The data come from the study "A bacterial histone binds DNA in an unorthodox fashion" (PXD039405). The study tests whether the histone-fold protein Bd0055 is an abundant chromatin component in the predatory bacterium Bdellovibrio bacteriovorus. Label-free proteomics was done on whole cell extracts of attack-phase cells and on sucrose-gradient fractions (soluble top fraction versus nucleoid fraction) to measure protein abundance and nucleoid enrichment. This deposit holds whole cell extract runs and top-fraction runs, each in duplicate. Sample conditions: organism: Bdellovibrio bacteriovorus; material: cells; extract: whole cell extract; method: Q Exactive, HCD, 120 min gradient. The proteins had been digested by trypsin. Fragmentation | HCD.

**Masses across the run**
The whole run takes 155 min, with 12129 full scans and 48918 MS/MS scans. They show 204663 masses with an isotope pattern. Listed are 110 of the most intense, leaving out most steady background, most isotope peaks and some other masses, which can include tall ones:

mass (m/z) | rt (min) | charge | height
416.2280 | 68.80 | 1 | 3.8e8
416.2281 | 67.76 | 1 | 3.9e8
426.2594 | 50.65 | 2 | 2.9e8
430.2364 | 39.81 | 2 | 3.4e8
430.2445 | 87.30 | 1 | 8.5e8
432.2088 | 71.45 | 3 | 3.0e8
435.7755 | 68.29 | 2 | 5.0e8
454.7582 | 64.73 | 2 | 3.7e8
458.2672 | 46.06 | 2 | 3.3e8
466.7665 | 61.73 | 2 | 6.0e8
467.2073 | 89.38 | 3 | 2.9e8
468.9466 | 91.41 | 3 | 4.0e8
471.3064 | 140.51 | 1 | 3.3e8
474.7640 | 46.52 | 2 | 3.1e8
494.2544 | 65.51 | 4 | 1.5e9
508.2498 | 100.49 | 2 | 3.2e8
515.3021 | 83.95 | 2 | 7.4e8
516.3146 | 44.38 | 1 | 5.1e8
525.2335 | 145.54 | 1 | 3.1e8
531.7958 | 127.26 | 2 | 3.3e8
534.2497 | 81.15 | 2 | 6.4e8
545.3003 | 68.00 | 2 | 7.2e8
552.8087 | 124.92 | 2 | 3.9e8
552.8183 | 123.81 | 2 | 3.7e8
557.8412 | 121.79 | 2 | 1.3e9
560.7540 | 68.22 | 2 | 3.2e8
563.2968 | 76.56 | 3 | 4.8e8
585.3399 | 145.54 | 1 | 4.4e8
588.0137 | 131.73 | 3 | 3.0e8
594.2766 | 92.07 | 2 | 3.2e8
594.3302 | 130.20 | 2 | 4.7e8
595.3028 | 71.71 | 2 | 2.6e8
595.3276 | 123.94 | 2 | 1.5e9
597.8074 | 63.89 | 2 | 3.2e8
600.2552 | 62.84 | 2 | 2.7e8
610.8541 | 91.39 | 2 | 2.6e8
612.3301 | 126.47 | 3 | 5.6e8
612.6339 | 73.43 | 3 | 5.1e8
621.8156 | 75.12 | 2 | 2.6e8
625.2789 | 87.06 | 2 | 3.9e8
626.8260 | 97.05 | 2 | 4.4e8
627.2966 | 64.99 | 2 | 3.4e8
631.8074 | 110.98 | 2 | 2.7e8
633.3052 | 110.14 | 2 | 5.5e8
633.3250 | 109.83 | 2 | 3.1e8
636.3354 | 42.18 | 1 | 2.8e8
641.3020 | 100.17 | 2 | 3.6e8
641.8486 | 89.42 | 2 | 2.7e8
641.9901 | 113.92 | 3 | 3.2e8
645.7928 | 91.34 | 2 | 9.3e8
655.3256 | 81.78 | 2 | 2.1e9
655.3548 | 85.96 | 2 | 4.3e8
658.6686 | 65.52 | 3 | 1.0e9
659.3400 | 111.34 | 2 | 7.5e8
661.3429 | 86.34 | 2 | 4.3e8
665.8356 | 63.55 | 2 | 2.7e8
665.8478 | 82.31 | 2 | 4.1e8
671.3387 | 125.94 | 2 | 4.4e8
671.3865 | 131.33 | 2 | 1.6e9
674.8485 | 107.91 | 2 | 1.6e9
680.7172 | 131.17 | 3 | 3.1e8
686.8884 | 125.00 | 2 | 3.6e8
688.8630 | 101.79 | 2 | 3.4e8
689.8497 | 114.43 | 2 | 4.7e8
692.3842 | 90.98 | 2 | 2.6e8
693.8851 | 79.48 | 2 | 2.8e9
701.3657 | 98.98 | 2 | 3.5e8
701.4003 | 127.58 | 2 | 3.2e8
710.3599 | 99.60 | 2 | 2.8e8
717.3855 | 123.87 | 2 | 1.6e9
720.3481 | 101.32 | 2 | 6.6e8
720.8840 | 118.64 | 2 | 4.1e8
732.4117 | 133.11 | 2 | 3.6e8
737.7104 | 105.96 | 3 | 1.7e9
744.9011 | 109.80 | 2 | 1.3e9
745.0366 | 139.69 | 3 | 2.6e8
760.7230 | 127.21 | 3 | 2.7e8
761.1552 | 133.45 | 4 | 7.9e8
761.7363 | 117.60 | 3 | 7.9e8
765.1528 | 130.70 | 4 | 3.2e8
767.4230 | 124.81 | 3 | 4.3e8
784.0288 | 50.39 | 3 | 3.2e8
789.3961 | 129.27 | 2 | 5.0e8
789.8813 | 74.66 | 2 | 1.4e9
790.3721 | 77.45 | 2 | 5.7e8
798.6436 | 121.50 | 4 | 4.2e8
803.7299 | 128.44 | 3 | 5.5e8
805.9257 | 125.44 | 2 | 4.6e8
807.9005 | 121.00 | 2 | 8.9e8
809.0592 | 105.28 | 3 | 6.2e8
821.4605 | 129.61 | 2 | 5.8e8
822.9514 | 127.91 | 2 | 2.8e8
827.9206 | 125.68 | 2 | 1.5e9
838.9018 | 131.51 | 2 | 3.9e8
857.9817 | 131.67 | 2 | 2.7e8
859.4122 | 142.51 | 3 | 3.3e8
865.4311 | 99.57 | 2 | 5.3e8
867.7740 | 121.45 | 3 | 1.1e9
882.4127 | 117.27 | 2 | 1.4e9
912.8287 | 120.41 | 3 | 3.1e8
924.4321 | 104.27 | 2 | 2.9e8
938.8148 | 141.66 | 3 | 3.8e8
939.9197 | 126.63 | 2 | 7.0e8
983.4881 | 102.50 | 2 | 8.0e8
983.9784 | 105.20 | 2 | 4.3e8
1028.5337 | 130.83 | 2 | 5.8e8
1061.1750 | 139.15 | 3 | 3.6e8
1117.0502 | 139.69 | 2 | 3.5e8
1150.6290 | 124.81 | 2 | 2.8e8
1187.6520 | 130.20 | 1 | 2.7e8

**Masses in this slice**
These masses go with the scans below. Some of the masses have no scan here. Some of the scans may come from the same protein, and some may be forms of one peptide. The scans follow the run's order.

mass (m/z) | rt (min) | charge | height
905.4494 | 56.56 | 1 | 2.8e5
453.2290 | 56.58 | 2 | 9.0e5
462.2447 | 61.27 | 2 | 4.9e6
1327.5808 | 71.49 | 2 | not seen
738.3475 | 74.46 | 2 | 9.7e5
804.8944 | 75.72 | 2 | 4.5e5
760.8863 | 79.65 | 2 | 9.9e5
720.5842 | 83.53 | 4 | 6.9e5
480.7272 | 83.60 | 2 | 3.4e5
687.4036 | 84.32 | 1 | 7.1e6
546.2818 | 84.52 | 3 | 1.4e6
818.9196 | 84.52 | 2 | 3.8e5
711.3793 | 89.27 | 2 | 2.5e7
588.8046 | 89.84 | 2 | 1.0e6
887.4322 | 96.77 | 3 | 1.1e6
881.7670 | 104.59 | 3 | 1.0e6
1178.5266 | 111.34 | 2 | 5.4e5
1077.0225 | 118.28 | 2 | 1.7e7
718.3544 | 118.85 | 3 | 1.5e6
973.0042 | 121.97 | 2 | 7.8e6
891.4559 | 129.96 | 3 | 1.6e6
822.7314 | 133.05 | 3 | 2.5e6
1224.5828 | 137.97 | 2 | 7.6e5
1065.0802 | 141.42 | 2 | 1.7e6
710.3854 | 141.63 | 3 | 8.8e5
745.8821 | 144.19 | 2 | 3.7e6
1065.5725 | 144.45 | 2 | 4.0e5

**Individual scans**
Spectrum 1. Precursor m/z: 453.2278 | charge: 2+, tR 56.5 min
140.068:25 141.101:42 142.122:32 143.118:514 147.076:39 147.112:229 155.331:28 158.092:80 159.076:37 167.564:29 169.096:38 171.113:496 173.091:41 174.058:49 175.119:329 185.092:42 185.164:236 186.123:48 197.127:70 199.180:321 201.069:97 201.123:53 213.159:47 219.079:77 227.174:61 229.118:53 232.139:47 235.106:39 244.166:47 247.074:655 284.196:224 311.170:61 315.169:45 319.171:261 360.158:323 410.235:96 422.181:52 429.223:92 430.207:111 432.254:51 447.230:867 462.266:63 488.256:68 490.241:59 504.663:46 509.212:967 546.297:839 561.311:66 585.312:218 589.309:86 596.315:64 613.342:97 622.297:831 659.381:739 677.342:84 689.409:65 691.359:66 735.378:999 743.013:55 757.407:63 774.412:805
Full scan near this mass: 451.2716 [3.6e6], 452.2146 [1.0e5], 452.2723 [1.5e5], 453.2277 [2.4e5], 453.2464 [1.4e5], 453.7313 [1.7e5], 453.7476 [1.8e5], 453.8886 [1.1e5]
Putative peptide: MDLVQSGR
Assignment confidence: confident, 99%
Assigned peaks: 158.092 = y1-NH3; 175.119 = y1; 185.164 = LV-CO internal; 201.123 = DL-CO internal; 213.159 = LV internal; 219.079 = a2; 229.118 = DL internal; 232.139 = y2; 247.074 = b2; 319.171 = y3; 360.158 = b3; 429.223 = y4-H2O; 430.207 = y4-NH3; 447.230 = y4; 546.297 = y5; 659.381 = y6; 774.412 = y7

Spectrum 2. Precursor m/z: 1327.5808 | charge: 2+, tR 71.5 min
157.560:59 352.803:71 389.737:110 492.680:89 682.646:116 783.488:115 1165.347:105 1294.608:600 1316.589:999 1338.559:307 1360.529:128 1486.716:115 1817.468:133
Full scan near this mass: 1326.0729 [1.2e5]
Putative peptide: no reliable match

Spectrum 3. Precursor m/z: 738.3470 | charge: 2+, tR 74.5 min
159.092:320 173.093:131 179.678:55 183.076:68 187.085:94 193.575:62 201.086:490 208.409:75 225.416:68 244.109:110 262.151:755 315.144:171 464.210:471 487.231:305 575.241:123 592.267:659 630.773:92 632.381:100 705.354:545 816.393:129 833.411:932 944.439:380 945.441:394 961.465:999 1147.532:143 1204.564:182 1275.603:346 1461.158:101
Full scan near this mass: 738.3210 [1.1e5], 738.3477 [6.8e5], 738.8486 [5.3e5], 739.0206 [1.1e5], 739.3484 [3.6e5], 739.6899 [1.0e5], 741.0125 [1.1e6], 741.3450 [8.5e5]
Putative peptide: AEAGWQQLQSDSR
Assignment confidence: confident, 99%
Assigned peaks: 159.092 = immonium W; 173.093 = a2; 183.076 = b2-H2O; 201.086 = b2; 244.109 = GW internal; 262.151 = y2; 315.144 = WQ internal; 464.210 = y4; 575.241 = y5-NH3; 592.267 = y5; 705.354 = y6; 816.393 = y7-NH3; 833.411 = y7; 944.439 = y8-NH3; 945.441 = y8-NH3 M+1; 961.465 = y8; 1147.532 = y9; 1204.564 = y10; 1275.603 = y11

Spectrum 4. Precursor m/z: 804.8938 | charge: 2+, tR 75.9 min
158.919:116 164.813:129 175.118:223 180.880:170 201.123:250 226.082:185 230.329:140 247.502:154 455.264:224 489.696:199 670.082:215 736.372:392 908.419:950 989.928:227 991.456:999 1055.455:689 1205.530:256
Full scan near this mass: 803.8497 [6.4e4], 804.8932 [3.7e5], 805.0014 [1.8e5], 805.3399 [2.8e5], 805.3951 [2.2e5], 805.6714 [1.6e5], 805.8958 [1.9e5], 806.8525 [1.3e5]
Putative peptide: VLQNVM[Oxidation]GDGNNYLR
Assignment confidence: fairly confident, 90%
Assigned peaks: 175.118 = y1; 455.264 = b4; 736.372 = y6; 908.419 = y8; 991.456 = y9-CH4SO; 1055.455 = y9

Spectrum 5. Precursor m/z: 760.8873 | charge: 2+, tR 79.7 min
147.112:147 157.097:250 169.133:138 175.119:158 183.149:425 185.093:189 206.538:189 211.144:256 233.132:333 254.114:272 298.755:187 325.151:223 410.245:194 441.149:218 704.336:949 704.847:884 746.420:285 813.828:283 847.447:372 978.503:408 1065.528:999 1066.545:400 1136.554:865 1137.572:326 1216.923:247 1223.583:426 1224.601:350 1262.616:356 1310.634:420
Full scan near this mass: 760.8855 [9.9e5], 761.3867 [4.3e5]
Putative peptide: LPSSASMVNATESVK
Assignment confidence: leaning, 80%
Other candidates: LPSSASMTNATEAIK (doubtful, 10%)
The fragments do not clearly separate these candidates.
Assigned peaks for the first candidate: 147.112 = y1; 157.097 = PS-CO internal; 183.149 = a2; 185.093 = PS internal; 211.144 = b2; 704.336 = y14^2+; 847.447 = y8; 978.503 = y9; 1065.528 = y10; 1136.554 = y11; 1223.583 = y12; 1310.634 = y13

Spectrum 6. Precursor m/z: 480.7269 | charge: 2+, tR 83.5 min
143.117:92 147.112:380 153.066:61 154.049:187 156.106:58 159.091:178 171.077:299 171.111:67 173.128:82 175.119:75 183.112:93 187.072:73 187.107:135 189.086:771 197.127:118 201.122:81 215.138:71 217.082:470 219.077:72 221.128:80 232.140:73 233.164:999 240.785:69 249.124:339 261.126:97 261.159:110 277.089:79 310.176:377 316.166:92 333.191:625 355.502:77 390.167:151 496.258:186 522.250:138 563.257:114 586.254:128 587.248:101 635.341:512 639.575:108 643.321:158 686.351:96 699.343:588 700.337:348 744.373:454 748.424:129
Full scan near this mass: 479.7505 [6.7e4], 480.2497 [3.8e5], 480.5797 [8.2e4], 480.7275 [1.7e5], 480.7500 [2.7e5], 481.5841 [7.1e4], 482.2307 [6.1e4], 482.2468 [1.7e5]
Putative peptide: SETFYWK
Assignment confidence: confident, 99%
Assigned peaks: 147.112 = y1; 159.091 = immonium W; 189.086 = a2; 217.082 = b2; 316.166 = y2-NH3; 333.191 = y2; 496.258 = y3; 643.321 = y4; 744.373 = y5

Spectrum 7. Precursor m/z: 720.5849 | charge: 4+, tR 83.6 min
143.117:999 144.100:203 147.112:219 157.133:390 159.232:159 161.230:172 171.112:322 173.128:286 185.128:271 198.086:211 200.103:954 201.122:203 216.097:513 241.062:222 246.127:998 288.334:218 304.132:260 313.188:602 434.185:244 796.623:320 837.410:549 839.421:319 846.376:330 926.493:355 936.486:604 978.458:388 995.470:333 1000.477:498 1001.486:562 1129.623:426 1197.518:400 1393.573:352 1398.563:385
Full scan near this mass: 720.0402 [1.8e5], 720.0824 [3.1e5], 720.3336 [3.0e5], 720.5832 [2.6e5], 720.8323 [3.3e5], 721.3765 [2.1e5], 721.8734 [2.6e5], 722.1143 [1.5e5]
Putative peptide: unidentified

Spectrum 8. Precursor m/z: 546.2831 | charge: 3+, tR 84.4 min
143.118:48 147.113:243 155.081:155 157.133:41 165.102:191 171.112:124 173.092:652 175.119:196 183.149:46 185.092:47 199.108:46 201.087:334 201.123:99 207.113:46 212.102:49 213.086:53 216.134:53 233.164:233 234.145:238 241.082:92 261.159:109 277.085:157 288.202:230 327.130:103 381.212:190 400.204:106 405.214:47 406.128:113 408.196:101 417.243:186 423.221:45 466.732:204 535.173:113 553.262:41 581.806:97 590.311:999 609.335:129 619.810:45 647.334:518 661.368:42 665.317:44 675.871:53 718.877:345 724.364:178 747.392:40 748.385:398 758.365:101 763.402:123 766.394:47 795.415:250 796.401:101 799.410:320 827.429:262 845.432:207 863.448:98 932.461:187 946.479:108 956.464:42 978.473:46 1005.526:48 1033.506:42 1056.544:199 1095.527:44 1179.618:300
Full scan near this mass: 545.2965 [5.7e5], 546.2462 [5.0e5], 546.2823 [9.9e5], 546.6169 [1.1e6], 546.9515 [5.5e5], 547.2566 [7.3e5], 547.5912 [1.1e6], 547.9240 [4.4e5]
Putative peptide: AESGIPYRPIGDFSK
Assignment confidence: confident, 99%
Assigned peaks: 147.113 = y1; 173.092 = a2; 201.087 = b2; 216.134 = y2-H2O; 234.145 = y2; 327.130 = b4-H2O; 381.212 = y3; 553.262 = y5; 581.806 = y10-NH3^2+; 590.311 = y10^2+; 619.810 = b12-H2O^2+; 718.877 = y13^2+; 763.402 = y7; 1179.618 = y10
Apparently also in the isolation window: FLM[Oxidation]EEEPTTEEIR, 3+, precursor 547.26. Ions: 175.119 = y1; 261.159 = b2; 288.202 = y2; 408.196 = b3; 417.243 = y3; 647.334 = y5; 748.385 = y6; 845.432 = y7

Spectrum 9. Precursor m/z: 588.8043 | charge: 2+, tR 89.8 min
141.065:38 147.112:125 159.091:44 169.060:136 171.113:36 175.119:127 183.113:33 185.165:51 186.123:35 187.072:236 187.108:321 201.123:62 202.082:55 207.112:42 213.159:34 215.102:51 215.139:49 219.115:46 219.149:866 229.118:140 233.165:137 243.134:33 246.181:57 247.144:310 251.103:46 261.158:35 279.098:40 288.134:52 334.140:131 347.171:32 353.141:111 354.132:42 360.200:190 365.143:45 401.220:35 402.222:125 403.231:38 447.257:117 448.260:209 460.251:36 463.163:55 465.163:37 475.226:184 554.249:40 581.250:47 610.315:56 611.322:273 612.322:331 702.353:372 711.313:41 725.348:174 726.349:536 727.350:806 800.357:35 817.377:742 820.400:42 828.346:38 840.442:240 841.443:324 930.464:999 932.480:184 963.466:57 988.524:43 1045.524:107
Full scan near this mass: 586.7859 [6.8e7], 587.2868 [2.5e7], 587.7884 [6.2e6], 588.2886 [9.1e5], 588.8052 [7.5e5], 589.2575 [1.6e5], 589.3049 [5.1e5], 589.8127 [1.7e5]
Putative peptide: FVIDNIDNAR
Assignment confidence: confident, 99%
Assigned peaks: 175.119 = y1; 219.149 = a2; 247.144 = b2; 360.200 = y3; 475.226 = y4; 702.353 = y6; 800.357 = y7-NH3; 817.377 = y7; 930.464 = y8

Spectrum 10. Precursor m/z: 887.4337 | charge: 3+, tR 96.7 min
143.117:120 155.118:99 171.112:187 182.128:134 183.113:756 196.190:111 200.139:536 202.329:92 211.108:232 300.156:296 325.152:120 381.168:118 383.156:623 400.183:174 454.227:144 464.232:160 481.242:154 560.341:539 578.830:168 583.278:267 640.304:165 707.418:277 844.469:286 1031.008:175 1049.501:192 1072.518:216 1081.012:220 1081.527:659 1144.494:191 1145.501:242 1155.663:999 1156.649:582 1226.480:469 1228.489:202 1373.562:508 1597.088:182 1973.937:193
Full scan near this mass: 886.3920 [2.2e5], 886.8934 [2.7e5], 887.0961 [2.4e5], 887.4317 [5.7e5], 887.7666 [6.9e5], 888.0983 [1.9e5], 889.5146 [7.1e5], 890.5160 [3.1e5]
Putative peptide: QVDGVTGTM[Oxidation]NQQNDPTLHFGLGSVK via the M+1 peak
Assignment confidence: leaning, 75%
Other candidates: QVDGVTGTM[Oxidation]N[Deamidated]QQNDPTLHFGLGSVK (doubtful, 5%)
The extra dalton could be deamidation or an isotope peak.
Assigned peaks for the first candidate: 143.117 = GL-CO internal; 171.112 = GL internal; 200.139 = a2; 211.108 = b2-NH3; 325.152 = b3-H2O; 383.156 = b4-NH3; 400.183 = b4; 481.242 = b5-H2O; 560.341 = y6; 583.278 = b6-NH3; 640.304 = b7-NH3; 707.418 = y7; 844.469 = y8; 1072.518 = y20-NH3^2+; 1081.012 = y20^2+; 1155.663 = y11

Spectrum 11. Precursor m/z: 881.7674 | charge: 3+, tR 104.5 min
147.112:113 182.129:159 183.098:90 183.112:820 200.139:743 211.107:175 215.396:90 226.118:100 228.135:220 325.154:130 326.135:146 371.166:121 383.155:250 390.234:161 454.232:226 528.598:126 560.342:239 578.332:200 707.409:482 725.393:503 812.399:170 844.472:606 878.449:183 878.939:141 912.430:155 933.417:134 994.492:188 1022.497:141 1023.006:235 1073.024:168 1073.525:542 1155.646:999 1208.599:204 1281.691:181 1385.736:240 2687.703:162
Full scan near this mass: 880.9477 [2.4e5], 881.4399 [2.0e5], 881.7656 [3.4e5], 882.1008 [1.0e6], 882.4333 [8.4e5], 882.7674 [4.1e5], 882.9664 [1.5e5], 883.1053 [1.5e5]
Putative peptide: QVDGVTGTMNQQNDPTLHFGLGSVK
Assignment confidence: fairly confident, 90%
Assigned peaks: 147.112 = y1; 200.139 = a2; 211.107 = b2-NH3; 228.135 = b2; 325.154 = b3-H2O; 326.135 = b3-NH3; 371.166 = NQQ internal; 383.155 = b4-NH3; 390.234 = y4; 560.342 = y6; 578.332 = y11^2+; 707.409 = y7; 812.399 = y15-NH3^2+; 844.472 = y8; 1022.497 = y19^2+; 1023.006 = y19^2+ M+1; 1073.024 = y20^2+; 1155.646 = y11; 1208.599 = y23^2+

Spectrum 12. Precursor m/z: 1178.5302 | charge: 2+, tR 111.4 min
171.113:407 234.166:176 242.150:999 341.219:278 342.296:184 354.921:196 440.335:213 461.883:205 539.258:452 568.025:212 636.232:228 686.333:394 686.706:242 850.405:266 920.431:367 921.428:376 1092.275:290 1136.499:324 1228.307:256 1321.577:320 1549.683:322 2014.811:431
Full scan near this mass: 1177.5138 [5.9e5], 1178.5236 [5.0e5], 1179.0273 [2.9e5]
Putative peptide: GIAVADYDNNGQTDAYFSNYR via the M+2 peak
Assignment confidence: leaning, 75%
Other candidates: GIAVADYDNN[Deamidated]GQTDAYFSNYR via the M+1 peak (doubtful, 10%)
The extra dalton could be deamidation or an isotope peak.
Assigned peaks for the first candidate: 171.113 = b2; 242.150 = b3; 341.219 = b4; 539.258 = y4; 686.333 = y5; 920.431 = y7; 921.428 = y7 M+1; 1136.499 = y9; 1321.577 = y11; 1549.683 = y13

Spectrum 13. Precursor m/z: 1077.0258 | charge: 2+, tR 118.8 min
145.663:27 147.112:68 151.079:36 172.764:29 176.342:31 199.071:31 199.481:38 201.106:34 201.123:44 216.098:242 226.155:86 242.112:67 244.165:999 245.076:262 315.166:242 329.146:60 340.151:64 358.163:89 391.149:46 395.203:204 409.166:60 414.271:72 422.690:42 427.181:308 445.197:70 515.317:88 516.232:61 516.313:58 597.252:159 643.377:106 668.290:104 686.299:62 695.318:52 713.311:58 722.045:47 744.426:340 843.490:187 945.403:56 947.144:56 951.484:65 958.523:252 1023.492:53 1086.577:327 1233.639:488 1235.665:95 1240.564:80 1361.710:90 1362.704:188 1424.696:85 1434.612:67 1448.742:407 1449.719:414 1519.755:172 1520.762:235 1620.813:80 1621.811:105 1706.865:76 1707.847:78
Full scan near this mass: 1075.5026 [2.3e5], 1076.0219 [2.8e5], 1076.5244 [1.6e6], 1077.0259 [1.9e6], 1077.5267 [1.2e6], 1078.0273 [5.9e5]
Putative peptide: EDLSSTASQFQDVTGATGIPK via the M+1 peak
Assignment confidence: confident, 99%
Assigned peaks: 147.112 = y1; 201.123 = LS internal; 216.098 = SQ internal; 226.155 = y2-H2O; 244.165 = y2; 245.076 = b2; 340.151 = b3-H2O; 358.163 = b3; 414.271 = y4; 427.181 = b4-H2O; 445.197 = b4; 515.317 = y5; 643.377 = y7; 686.299 = b7-H2O; 744.426 = y8; 843.490 = y9; 958.523 = y10; 1086.577 = y11; 1233.639 = y12; 1361.710 = y13; 1362.704 = y13 M+1; 1448.742 = y14; 1519.755 = y15; 1520.762 = y15 M+1; 1620.813 = y16; 1621.811 = y16 M+1; 1707.847 = y17

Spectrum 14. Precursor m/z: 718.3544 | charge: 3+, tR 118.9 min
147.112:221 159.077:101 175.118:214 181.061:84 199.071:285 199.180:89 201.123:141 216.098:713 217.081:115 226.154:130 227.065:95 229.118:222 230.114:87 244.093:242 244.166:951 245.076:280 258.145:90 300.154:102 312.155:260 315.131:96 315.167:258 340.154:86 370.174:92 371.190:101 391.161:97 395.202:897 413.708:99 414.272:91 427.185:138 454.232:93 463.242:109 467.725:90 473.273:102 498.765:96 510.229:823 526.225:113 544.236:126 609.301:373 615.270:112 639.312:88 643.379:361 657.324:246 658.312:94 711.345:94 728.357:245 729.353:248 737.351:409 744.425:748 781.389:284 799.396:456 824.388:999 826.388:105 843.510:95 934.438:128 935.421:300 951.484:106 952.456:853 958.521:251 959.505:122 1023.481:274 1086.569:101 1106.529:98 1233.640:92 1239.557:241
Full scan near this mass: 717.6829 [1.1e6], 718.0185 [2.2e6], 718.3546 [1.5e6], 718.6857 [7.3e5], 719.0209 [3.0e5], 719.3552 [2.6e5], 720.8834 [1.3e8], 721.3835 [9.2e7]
Putative peptide: EDLSSTASQFQDVTGATGIPK via the M+1 peak
Assignment confidence: confident, 99%
Assigned peaks: 147.112 = y1; 217.081 = a2; 226.154 = y2-H2O; 227.065 = b2-H2O; 230.114 = TGA internal; 244.166 = y2; 245.076 = b2; 258.145 = VTG internal; 340.154 = b3-H2O; 391.161 = FQD internal; 414.272 = y4; 427.185 = b4-H2O; 615.270 = b6-H2O; 643.379 = y7; 744.425 = y8; 958.521 = y10; 1086.569 = y11; 1233.640 = y12

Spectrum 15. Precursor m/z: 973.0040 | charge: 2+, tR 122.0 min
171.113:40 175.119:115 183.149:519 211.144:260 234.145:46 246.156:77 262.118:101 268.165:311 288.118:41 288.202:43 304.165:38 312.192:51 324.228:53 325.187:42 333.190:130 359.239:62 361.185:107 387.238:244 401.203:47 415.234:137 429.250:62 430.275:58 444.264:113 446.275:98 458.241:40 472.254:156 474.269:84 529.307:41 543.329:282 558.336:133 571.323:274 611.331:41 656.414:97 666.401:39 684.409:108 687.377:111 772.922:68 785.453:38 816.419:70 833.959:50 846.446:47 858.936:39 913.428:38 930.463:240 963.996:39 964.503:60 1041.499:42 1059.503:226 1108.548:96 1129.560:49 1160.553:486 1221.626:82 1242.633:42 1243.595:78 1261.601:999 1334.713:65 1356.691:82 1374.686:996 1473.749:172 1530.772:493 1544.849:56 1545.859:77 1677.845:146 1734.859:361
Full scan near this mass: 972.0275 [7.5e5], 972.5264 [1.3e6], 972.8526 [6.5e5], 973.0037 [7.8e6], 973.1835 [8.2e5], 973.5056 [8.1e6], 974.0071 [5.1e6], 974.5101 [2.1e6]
Putative peptide: PIGFGVLTTENEEQALAR
Assignment confidence: confident, 99%
Assigned peaks: 171.113 = IG internal; 175.119 = y1; 183.149 = a2; 211.144 = b2; 246.156 = y2; 262.118 = GFG internal; 268.165 = b3; 304.165 = FGV internal; 359.239 = y3; 361.185 = GFGV internal; 387.238 = a4; 415.234 = b4; 430.275 = y4; 472.254 = b5; 543.329 = a6; 558.336 = y5; 571.323 = b6; 656.414 = a7; 666.401 = b7-H2O; 684.409 = b7; 687.377 = y6; 785.453 = b8; 816.419 = y7; 858.936 = y16-H2O^2+; 913.428 = y8-NH3; 930.463 = y8; 963.996 = precursor-H2O^2+; 964.503 = precursor-H2O^2+ M+1; 1041.499 = y9-H2O; 1059.503 = y9; 1160.553 = y10; 1243.595 = y11-H2O; 1261.601 = y11; 1374.686 = y12; 1473.749 = y13; 1530.772 = y14; 1677.845 = y15; 1734.859 = y16

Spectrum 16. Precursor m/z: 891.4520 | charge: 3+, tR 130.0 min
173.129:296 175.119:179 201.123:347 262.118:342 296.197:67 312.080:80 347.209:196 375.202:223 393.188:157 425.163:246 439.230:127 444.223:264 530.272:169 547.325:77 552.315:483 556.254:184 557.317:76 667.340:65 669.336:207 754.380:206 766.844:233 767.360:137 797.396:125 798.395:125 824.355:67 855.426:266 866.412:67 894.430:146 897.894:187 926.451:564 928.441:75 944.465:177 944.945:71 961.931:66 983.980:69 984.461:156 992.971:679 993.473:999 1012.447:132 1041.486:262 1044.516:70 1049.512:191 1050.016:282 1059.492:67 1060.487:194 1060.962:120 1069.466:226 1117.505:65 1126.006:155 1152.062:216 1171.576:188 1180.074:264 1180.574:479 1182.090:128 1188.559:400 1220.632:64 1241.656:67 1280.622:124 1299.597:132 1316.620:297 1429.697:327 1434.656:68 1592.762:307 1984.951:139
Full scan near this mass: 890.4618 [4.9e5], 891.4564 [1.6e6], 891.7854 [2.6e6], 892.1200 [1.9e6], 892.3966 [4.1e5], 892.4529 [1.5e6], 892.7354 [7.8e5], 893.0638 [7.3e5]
Putative peptide: LSIGGFLPTGHYLQFDATSDLYTR
Assignment confidence: confident, 99%
Assigned peaks: 173.129 = a2; 175.119 = y1; 201.123 = b2; 262.118 = GGF internal; 296.197 = b3-H2O; 375.202 = IGGF internal; 393.188 = PTGH internal; 439.230 = y3; 552.315 = y4; 556.254 = PTGHY internal; 557.317 = b6-H2O; 667.340 = y5; 669.336 = PTGHYL internal; 754.380 = y6; 855.426 = y7; 926.451 = y8; 944.465 = y16^2+; 983.980 = y17-H2O^2+; 984.461 = y17-NH3^2+; 992.971 = y17^2+; 993.473 = y17^2+ M+1; 1041.486 = y9; 1049.512 = y18^2+; 1050.016 = y18^2+ M+1; 1171.576 = y21-NH3^2+; 1180.074 = y21^2+; 1180.574 = y21^2+ M+1; 1188.559 = y10; 1299.597 = y11-NH3; 1316.620 = y11; 1429.697 = y12; 1592.762 = y13; 1984.951 = y17

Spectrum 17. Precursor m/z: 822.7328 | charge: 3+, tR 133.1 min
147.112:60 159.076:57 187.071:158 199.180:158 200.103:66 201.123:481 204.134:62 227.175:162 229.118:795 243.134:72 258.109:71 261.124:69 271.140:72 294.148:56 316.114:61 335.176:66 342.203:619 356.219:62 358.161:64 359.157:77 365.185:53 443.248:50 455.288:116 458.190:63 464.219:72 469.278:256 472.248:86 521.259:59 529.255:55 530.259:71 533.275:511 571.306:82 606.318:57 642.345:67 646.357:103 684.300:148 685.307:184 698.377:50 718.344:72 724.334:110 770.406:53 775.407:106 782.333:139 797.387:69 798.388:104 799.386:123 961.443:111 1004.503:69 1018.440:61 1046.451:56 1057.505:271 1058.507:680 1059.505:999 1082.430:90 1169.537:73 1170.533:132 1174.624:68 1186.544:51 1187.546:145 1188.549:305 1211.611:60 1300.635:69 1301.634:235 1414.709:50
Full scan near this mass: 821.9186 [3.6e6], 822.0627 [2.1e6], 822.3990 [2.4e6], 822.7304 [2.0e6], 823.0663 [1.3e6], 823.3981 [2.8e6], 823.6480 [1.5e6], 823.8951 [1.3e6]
Putative peptide: GEEAAQVTMEMIGLTQEIPAAM[Oxidation]K via the M+2 peak
Assignment confidence: confident, 99%
Assigned peaks: 147.112 = y1; 159.076 = a2; 187.071 = b2; 294.148 = y2; 316.114 = b3; 365.185 = y3; 458.190 = b5; 469.278 = y5-CH4SO; 533.275 = y5; 646.357 = y6; 685.307 = b7; 775.407 = y7; 1004.503 = y9; 1046.451 = b10; 1174.624 = y11

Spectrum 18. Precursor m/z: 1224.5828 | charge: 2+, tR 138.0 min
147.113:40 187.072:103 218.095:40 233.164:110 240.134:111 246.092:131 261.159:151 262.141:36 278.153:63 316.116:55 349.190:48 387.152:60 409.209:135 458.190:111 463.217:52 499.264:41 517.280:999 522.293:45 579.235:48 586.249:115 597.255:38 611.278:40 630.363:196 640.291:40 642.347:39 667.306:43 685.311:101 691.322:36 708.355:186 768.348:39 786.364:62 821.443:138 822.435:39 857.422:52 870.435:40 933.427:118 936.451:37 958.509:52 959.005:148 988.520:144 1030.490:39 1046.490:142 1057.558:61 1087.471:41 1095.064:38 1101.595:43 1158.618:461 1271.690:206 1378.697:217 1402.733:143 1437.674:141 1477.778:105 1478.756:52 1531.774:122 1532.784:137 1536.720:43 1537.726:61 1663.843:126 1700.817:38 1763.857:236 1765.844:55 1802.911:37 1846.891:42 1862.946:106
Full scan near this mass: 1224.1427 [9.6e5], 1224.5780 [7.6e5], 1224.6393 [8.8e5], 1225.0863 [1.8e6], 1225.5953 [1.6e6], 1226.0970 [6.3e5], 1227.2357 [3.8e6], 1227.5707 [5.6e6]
Putative peptide: GEEAAQVTMEMIGLTQEIPAAMK
Assignment confidence: fairly confident, 90%
Assigned peaks: 147.113 = y1; 187.072 = b2; 240.134 = PAA internal; 278.153 = y2; 316.116 = b3; 349.190 = y3; 387.152 = b4; 458.190 = b5; 517.280 = y5; 586.249 = b6; 630.363 = y6; 667.306 = b7-H2O; 685.311 = b7; 768.348 = b8-H2O; 786.364 = b8; 870.435 = y8-NH3; 988.520 = y9; 1101.595 = y10; 1158.618 = y11; 1271.690 = y12; 1402.733 = y13; 1531.774 = y14; 1532.784 = y14 M+1; 1763.857 = y16; 1862.946 = y17

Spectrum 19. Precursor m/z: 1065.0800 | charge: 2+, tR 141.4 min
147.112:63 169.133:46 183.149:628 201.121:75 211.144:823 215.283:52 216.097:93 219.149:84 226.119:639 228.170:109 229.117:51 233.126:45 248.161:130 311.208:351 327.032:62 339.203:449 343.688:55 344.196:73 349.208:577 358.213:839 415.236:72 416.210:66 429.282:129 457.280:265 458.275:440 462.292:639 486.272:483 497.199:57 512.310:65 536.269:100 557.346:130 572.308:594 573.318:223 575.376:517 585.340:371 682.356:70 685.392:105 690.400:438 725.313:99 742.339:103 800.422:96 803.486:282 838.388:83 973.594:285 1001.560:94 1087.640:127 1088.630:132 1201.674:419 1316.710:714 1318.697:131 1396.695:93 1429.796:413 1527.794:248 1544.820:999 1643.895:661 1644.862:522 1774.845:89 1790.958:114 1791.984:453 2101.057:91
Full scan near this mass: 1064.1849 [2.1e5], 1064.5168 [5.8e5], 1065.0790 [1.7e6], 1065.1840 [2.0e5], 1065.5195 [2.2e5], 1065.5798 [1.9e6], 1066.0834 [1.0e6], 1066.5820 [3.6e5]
Putative peptide: GAPLFVDIDNNGLLDILTTK
Assignment confidence: confident, 99%
Assigned peaks: 147.112 = y1; 183.149 = PL-CO internal; 201.121 = DI-CO internal; 211.144 = PL internal; 226.119 = b3; 229.117 = DI internal; 248.161 = y2; 311.208 = a4; 339.203 = b4; 349.208 = y3; 358.213 = PLF internal; 457.280 = PLFV internal; 458.275 = a5; 462.292 = y4; 486.272 = b5; 557.346 = a6; 572.308 = PLFVD internal; 575.376 = y5; 585.340 = b6; 682.356 = b7-H2O; 685.392 = PLFVDI internal; 690.400 = y6; 803.486 = y7; 973.594 = y9; 1087.640 = y10; 1201.674 = y11; 1316.710 = y12; 1429.796 = y13; 1527.794 = y14-NH3; 1544.820 = y14; 1643.895 = y15; 1790.958 = y16

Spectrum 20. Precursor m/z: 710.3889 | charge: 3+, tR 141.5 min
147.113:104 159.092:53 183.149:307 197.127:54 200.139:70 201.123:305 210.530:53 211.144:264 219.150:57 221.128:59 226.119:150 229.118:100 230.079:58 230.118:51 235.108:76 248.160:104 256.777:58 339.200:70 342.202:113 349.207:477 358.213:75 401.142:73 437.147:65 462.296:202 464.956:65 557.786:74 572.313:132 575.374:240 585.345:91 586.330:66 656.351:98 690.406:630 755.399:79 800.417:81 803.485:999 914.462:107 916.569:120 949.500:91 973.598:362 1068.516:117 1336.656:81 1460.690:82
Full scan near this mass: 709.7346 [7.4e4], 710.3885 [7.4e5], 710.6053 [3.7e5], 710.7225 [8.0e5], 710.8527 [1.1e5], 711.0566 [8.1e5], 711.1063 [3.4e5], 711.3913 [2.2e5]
Same neutral mass as scan 19, at another charge and at about the same time. Shared peaks include that scan's y1, y2, y3, y4, y5, y6, y7 and y9.
Putative peptide: GAPLFVDIDNNGLLDILTTK
Assignment confidence: confident, 99%
Assigned peaks: 147.113 = y1; 183.149 = PL-CO internal; 201.123 = DI-CO internal; 211.144 = PL internal; 226.119 = b3; 229.118 = DI internal; 230.079 = DN internal; 248.160 = y2; 339.200 = b4; 342.202 = LLD internal; 349.207 = y3; 358.213 = PLF internal; 401.142 = DNNG internal; 462.296 = y4; 575.374 = y5; 585.345 = b6; 690.406 = y6; 803.485 = y7; 916.569 = y8; 973.598 = y9

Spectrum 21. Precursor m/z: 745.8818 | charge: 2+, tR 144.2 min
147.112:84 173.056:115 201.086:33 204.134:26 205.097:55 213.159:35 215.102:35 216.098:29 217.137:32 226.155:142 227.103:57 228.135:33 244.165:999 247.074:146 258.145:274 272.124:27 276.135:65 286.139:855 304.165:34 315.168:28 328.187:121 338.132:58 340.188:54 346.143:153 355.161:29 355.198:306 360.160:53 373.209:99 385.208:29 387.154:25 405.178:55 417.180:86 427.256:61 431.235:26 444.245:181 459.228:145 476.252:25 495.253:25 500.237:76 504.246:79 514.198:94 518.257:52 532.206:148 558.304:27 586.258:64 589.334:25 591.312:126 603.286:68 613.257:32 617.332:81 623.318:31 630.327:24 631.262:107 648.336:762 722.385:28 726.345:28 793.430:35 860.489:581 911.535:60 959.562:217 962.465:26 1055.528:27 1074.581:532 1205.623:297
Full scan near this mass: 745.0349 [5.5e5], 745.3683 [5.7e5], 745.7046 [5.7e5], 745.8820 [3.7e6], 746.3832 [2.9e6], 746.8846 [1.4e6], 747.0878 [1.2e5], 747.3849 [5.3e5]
Putative peptide: DGLMDVLVGFAEPK
Assignment confidence: confident, 99%
Assigned peaks: 147.112 = y1; 173.056 = b2; 201.086 = AE internal; 205.097 = GF internal; 213.159 = VL internal; 215.102 = DV internal; 226.155 = y2-H2O; 227.103 = EP internal; 244.165 = y2; 247.074 = MD internal; 258.145 = a3; 276.135 = GFA internal; 286.139 = b3; 304.165 = VGF internal; 328.187 = DVL internal; 346.143 = MDV internal; 355.198 = y3-H2O; 360.160 = LMD internal; 373.209 = y3; 405.178 = GFAE internal; 417.180 = b4; 427.256 = DVLV internal; 444.245 = y4; 459.228 = LMDV internal; 514.198 = b5-H2O; 532.206 = b5; 591.312 = y5; 630.327 = y6-H2O; 648.336 = y6; 726.345 = b7-H2O; 860.489 = y8; 959.562 = y9; 1074.581 = y10; 1205.623 = y11

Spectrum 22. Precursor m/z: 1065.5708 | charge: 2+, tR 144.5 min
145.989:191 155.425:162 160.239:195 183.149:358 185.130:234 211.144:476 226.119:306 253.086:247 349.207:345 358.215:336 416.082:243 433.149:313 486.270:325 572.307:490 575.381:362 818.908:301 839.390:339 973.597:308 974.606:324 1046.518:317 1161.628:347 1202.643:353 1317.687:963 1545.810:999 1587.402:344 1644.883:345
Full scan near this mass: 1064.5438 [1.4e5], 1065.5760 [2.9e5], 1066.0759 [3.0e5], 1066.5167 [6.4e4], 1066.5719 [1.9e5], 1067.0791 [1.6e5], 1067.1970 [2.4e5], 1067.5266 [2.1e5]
Against scan 19, the neutral mass is about 0.98 Da heavier. Shared peaks include scan 19's b3, b5, y3, y5 and y9. Shifted by that mass: scan 19's y11 to 1202.643, y12 to 1317.687, y14 to 1545.810, y15 to 1644.883.
Putative peptide: GAPLFVDIDNN[Deamidated]GLLDILTTK
Assignment confidence: leaning, 80%
Other candidates: GAPLFVDIDN[Deamidated]NGLLDILTTK (doubtful, 10%)
Same sequence; the site is what is uncertain.
Assigned peaks for the first candidate: 183.149 = PL-CO internal; 211.144 = PL internal; 226.119 = b3; 349.207 = y3; 358.215 = PLF internal; 486.270 = b5; 572.307 = PLFVD internal; 575.381 = y5; 973.597 = y9; 974.606 = y9 M+1; 1202.643 = y11; 1317.687 = y12; 1545.810 = y14; 1644.883 = y15

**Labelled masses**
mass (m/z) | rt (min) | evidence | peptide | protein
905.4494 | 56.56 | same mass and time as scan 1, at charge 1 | MDLVQSGR | rhs
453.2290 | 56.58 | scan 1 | MDLVQSGR | rhs
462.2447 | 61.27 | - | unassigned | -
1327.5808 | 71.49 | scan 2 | unassigned | -
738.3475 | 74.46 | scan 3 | AEAGWQQLQSDSR | Uncharacterized protein (Q6MHU6)
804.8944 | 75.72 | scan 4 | VLQNVM[Oxidation]GDGNNYLR | rhs
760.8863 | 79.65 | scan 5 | LPSSASMVNATESVK (uncertain) | -
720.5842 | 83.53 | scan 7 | unassigned | -
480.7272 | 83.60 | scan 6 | SETFYWK | Uncharacterized protein (Q6MHU6)
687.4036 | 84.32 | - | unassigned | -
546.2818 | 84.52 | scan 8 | AESGIPYRPIGDFSK | rhs
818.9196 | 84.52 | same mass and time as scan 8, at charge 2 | AESGIPYRPIGDFSK | rhs
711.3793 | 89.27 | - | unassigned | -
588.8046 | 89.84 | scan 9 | FVIDNIDNAR | Uncharacterized protein (Q6MHU6)
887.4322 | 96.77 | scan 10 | QVDGVTGTM[Oxidation]NQQNDPTLHFGLGSVK via the M+1 peak (uncertain) | rhs, if the peptide is right
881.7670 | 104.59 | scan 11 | QVDGVTGTMNQQNDPTLHFGLGSVK | rhs
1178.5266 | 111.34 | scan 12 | GIAVADYDNNGQTDAYFSNYR via the M+2 peak (uncertain) | rhs
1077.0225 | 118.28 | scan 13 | EDLSSTASQFQDVTGATGIPK via the M+1 peak | rhs
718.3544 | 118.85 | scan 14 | EDLSSTASQFQDVTGATGIPK via the M+1 peak | rhs
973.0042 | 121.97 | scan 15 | PIGFGVLTTENEEQALAR | ribH
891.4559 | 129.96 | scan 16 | LSIGGFLPTGHYLQFDATSDLYTR | Uncharacterized protein (Q6MHU6)
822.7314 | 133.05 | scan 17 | GEEAAQVTMEMIGLTQEIPAAM[Oxidation]K via the M+2 peak | ribH
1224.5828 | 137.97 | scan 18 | GEEAAQVTMEMIGLTQEIPAAMK | ribH
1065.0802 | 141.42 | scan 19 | GAPLFVDIDNNGLLDILTTK | rhs
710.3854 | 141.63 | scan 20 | GAPLFVDIDNNGLLDILTTK | rhs
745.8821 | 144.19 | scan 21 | DGLMDVLVGFAEPK | rhs
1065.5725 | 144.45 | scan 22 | GAPLFVDIDNN[Deamidated]GLLDILTTK (site uncertain) | rhs

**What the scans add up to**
- Scans 1, 4, 8, 11, 12, 13, 14, 19, 20, 21 and 22: 8 peptides of Rhs family protein (rhs, Q6MQX4). These scans cover residues 33-53, 104-123, 161-174, 210-230, 340-354, 429-436, 447-460 and 489-513 of its 545 residues. Scan 10 may belong here too.
- Scans 3, 6, 9 and 16: 4 peptides of Uncharacterized protein (Bd3440, Q6MHU6). These scans cover residues 123-146 and 174-203 of its 375 residues.
- Scans 15, 17 and 18: 2 peptides of 6,7-dimethyl-8-ribityllumazine synthase (ribH, P61720). These scans cover residues 98-115 and 124-146 of its 179 residues.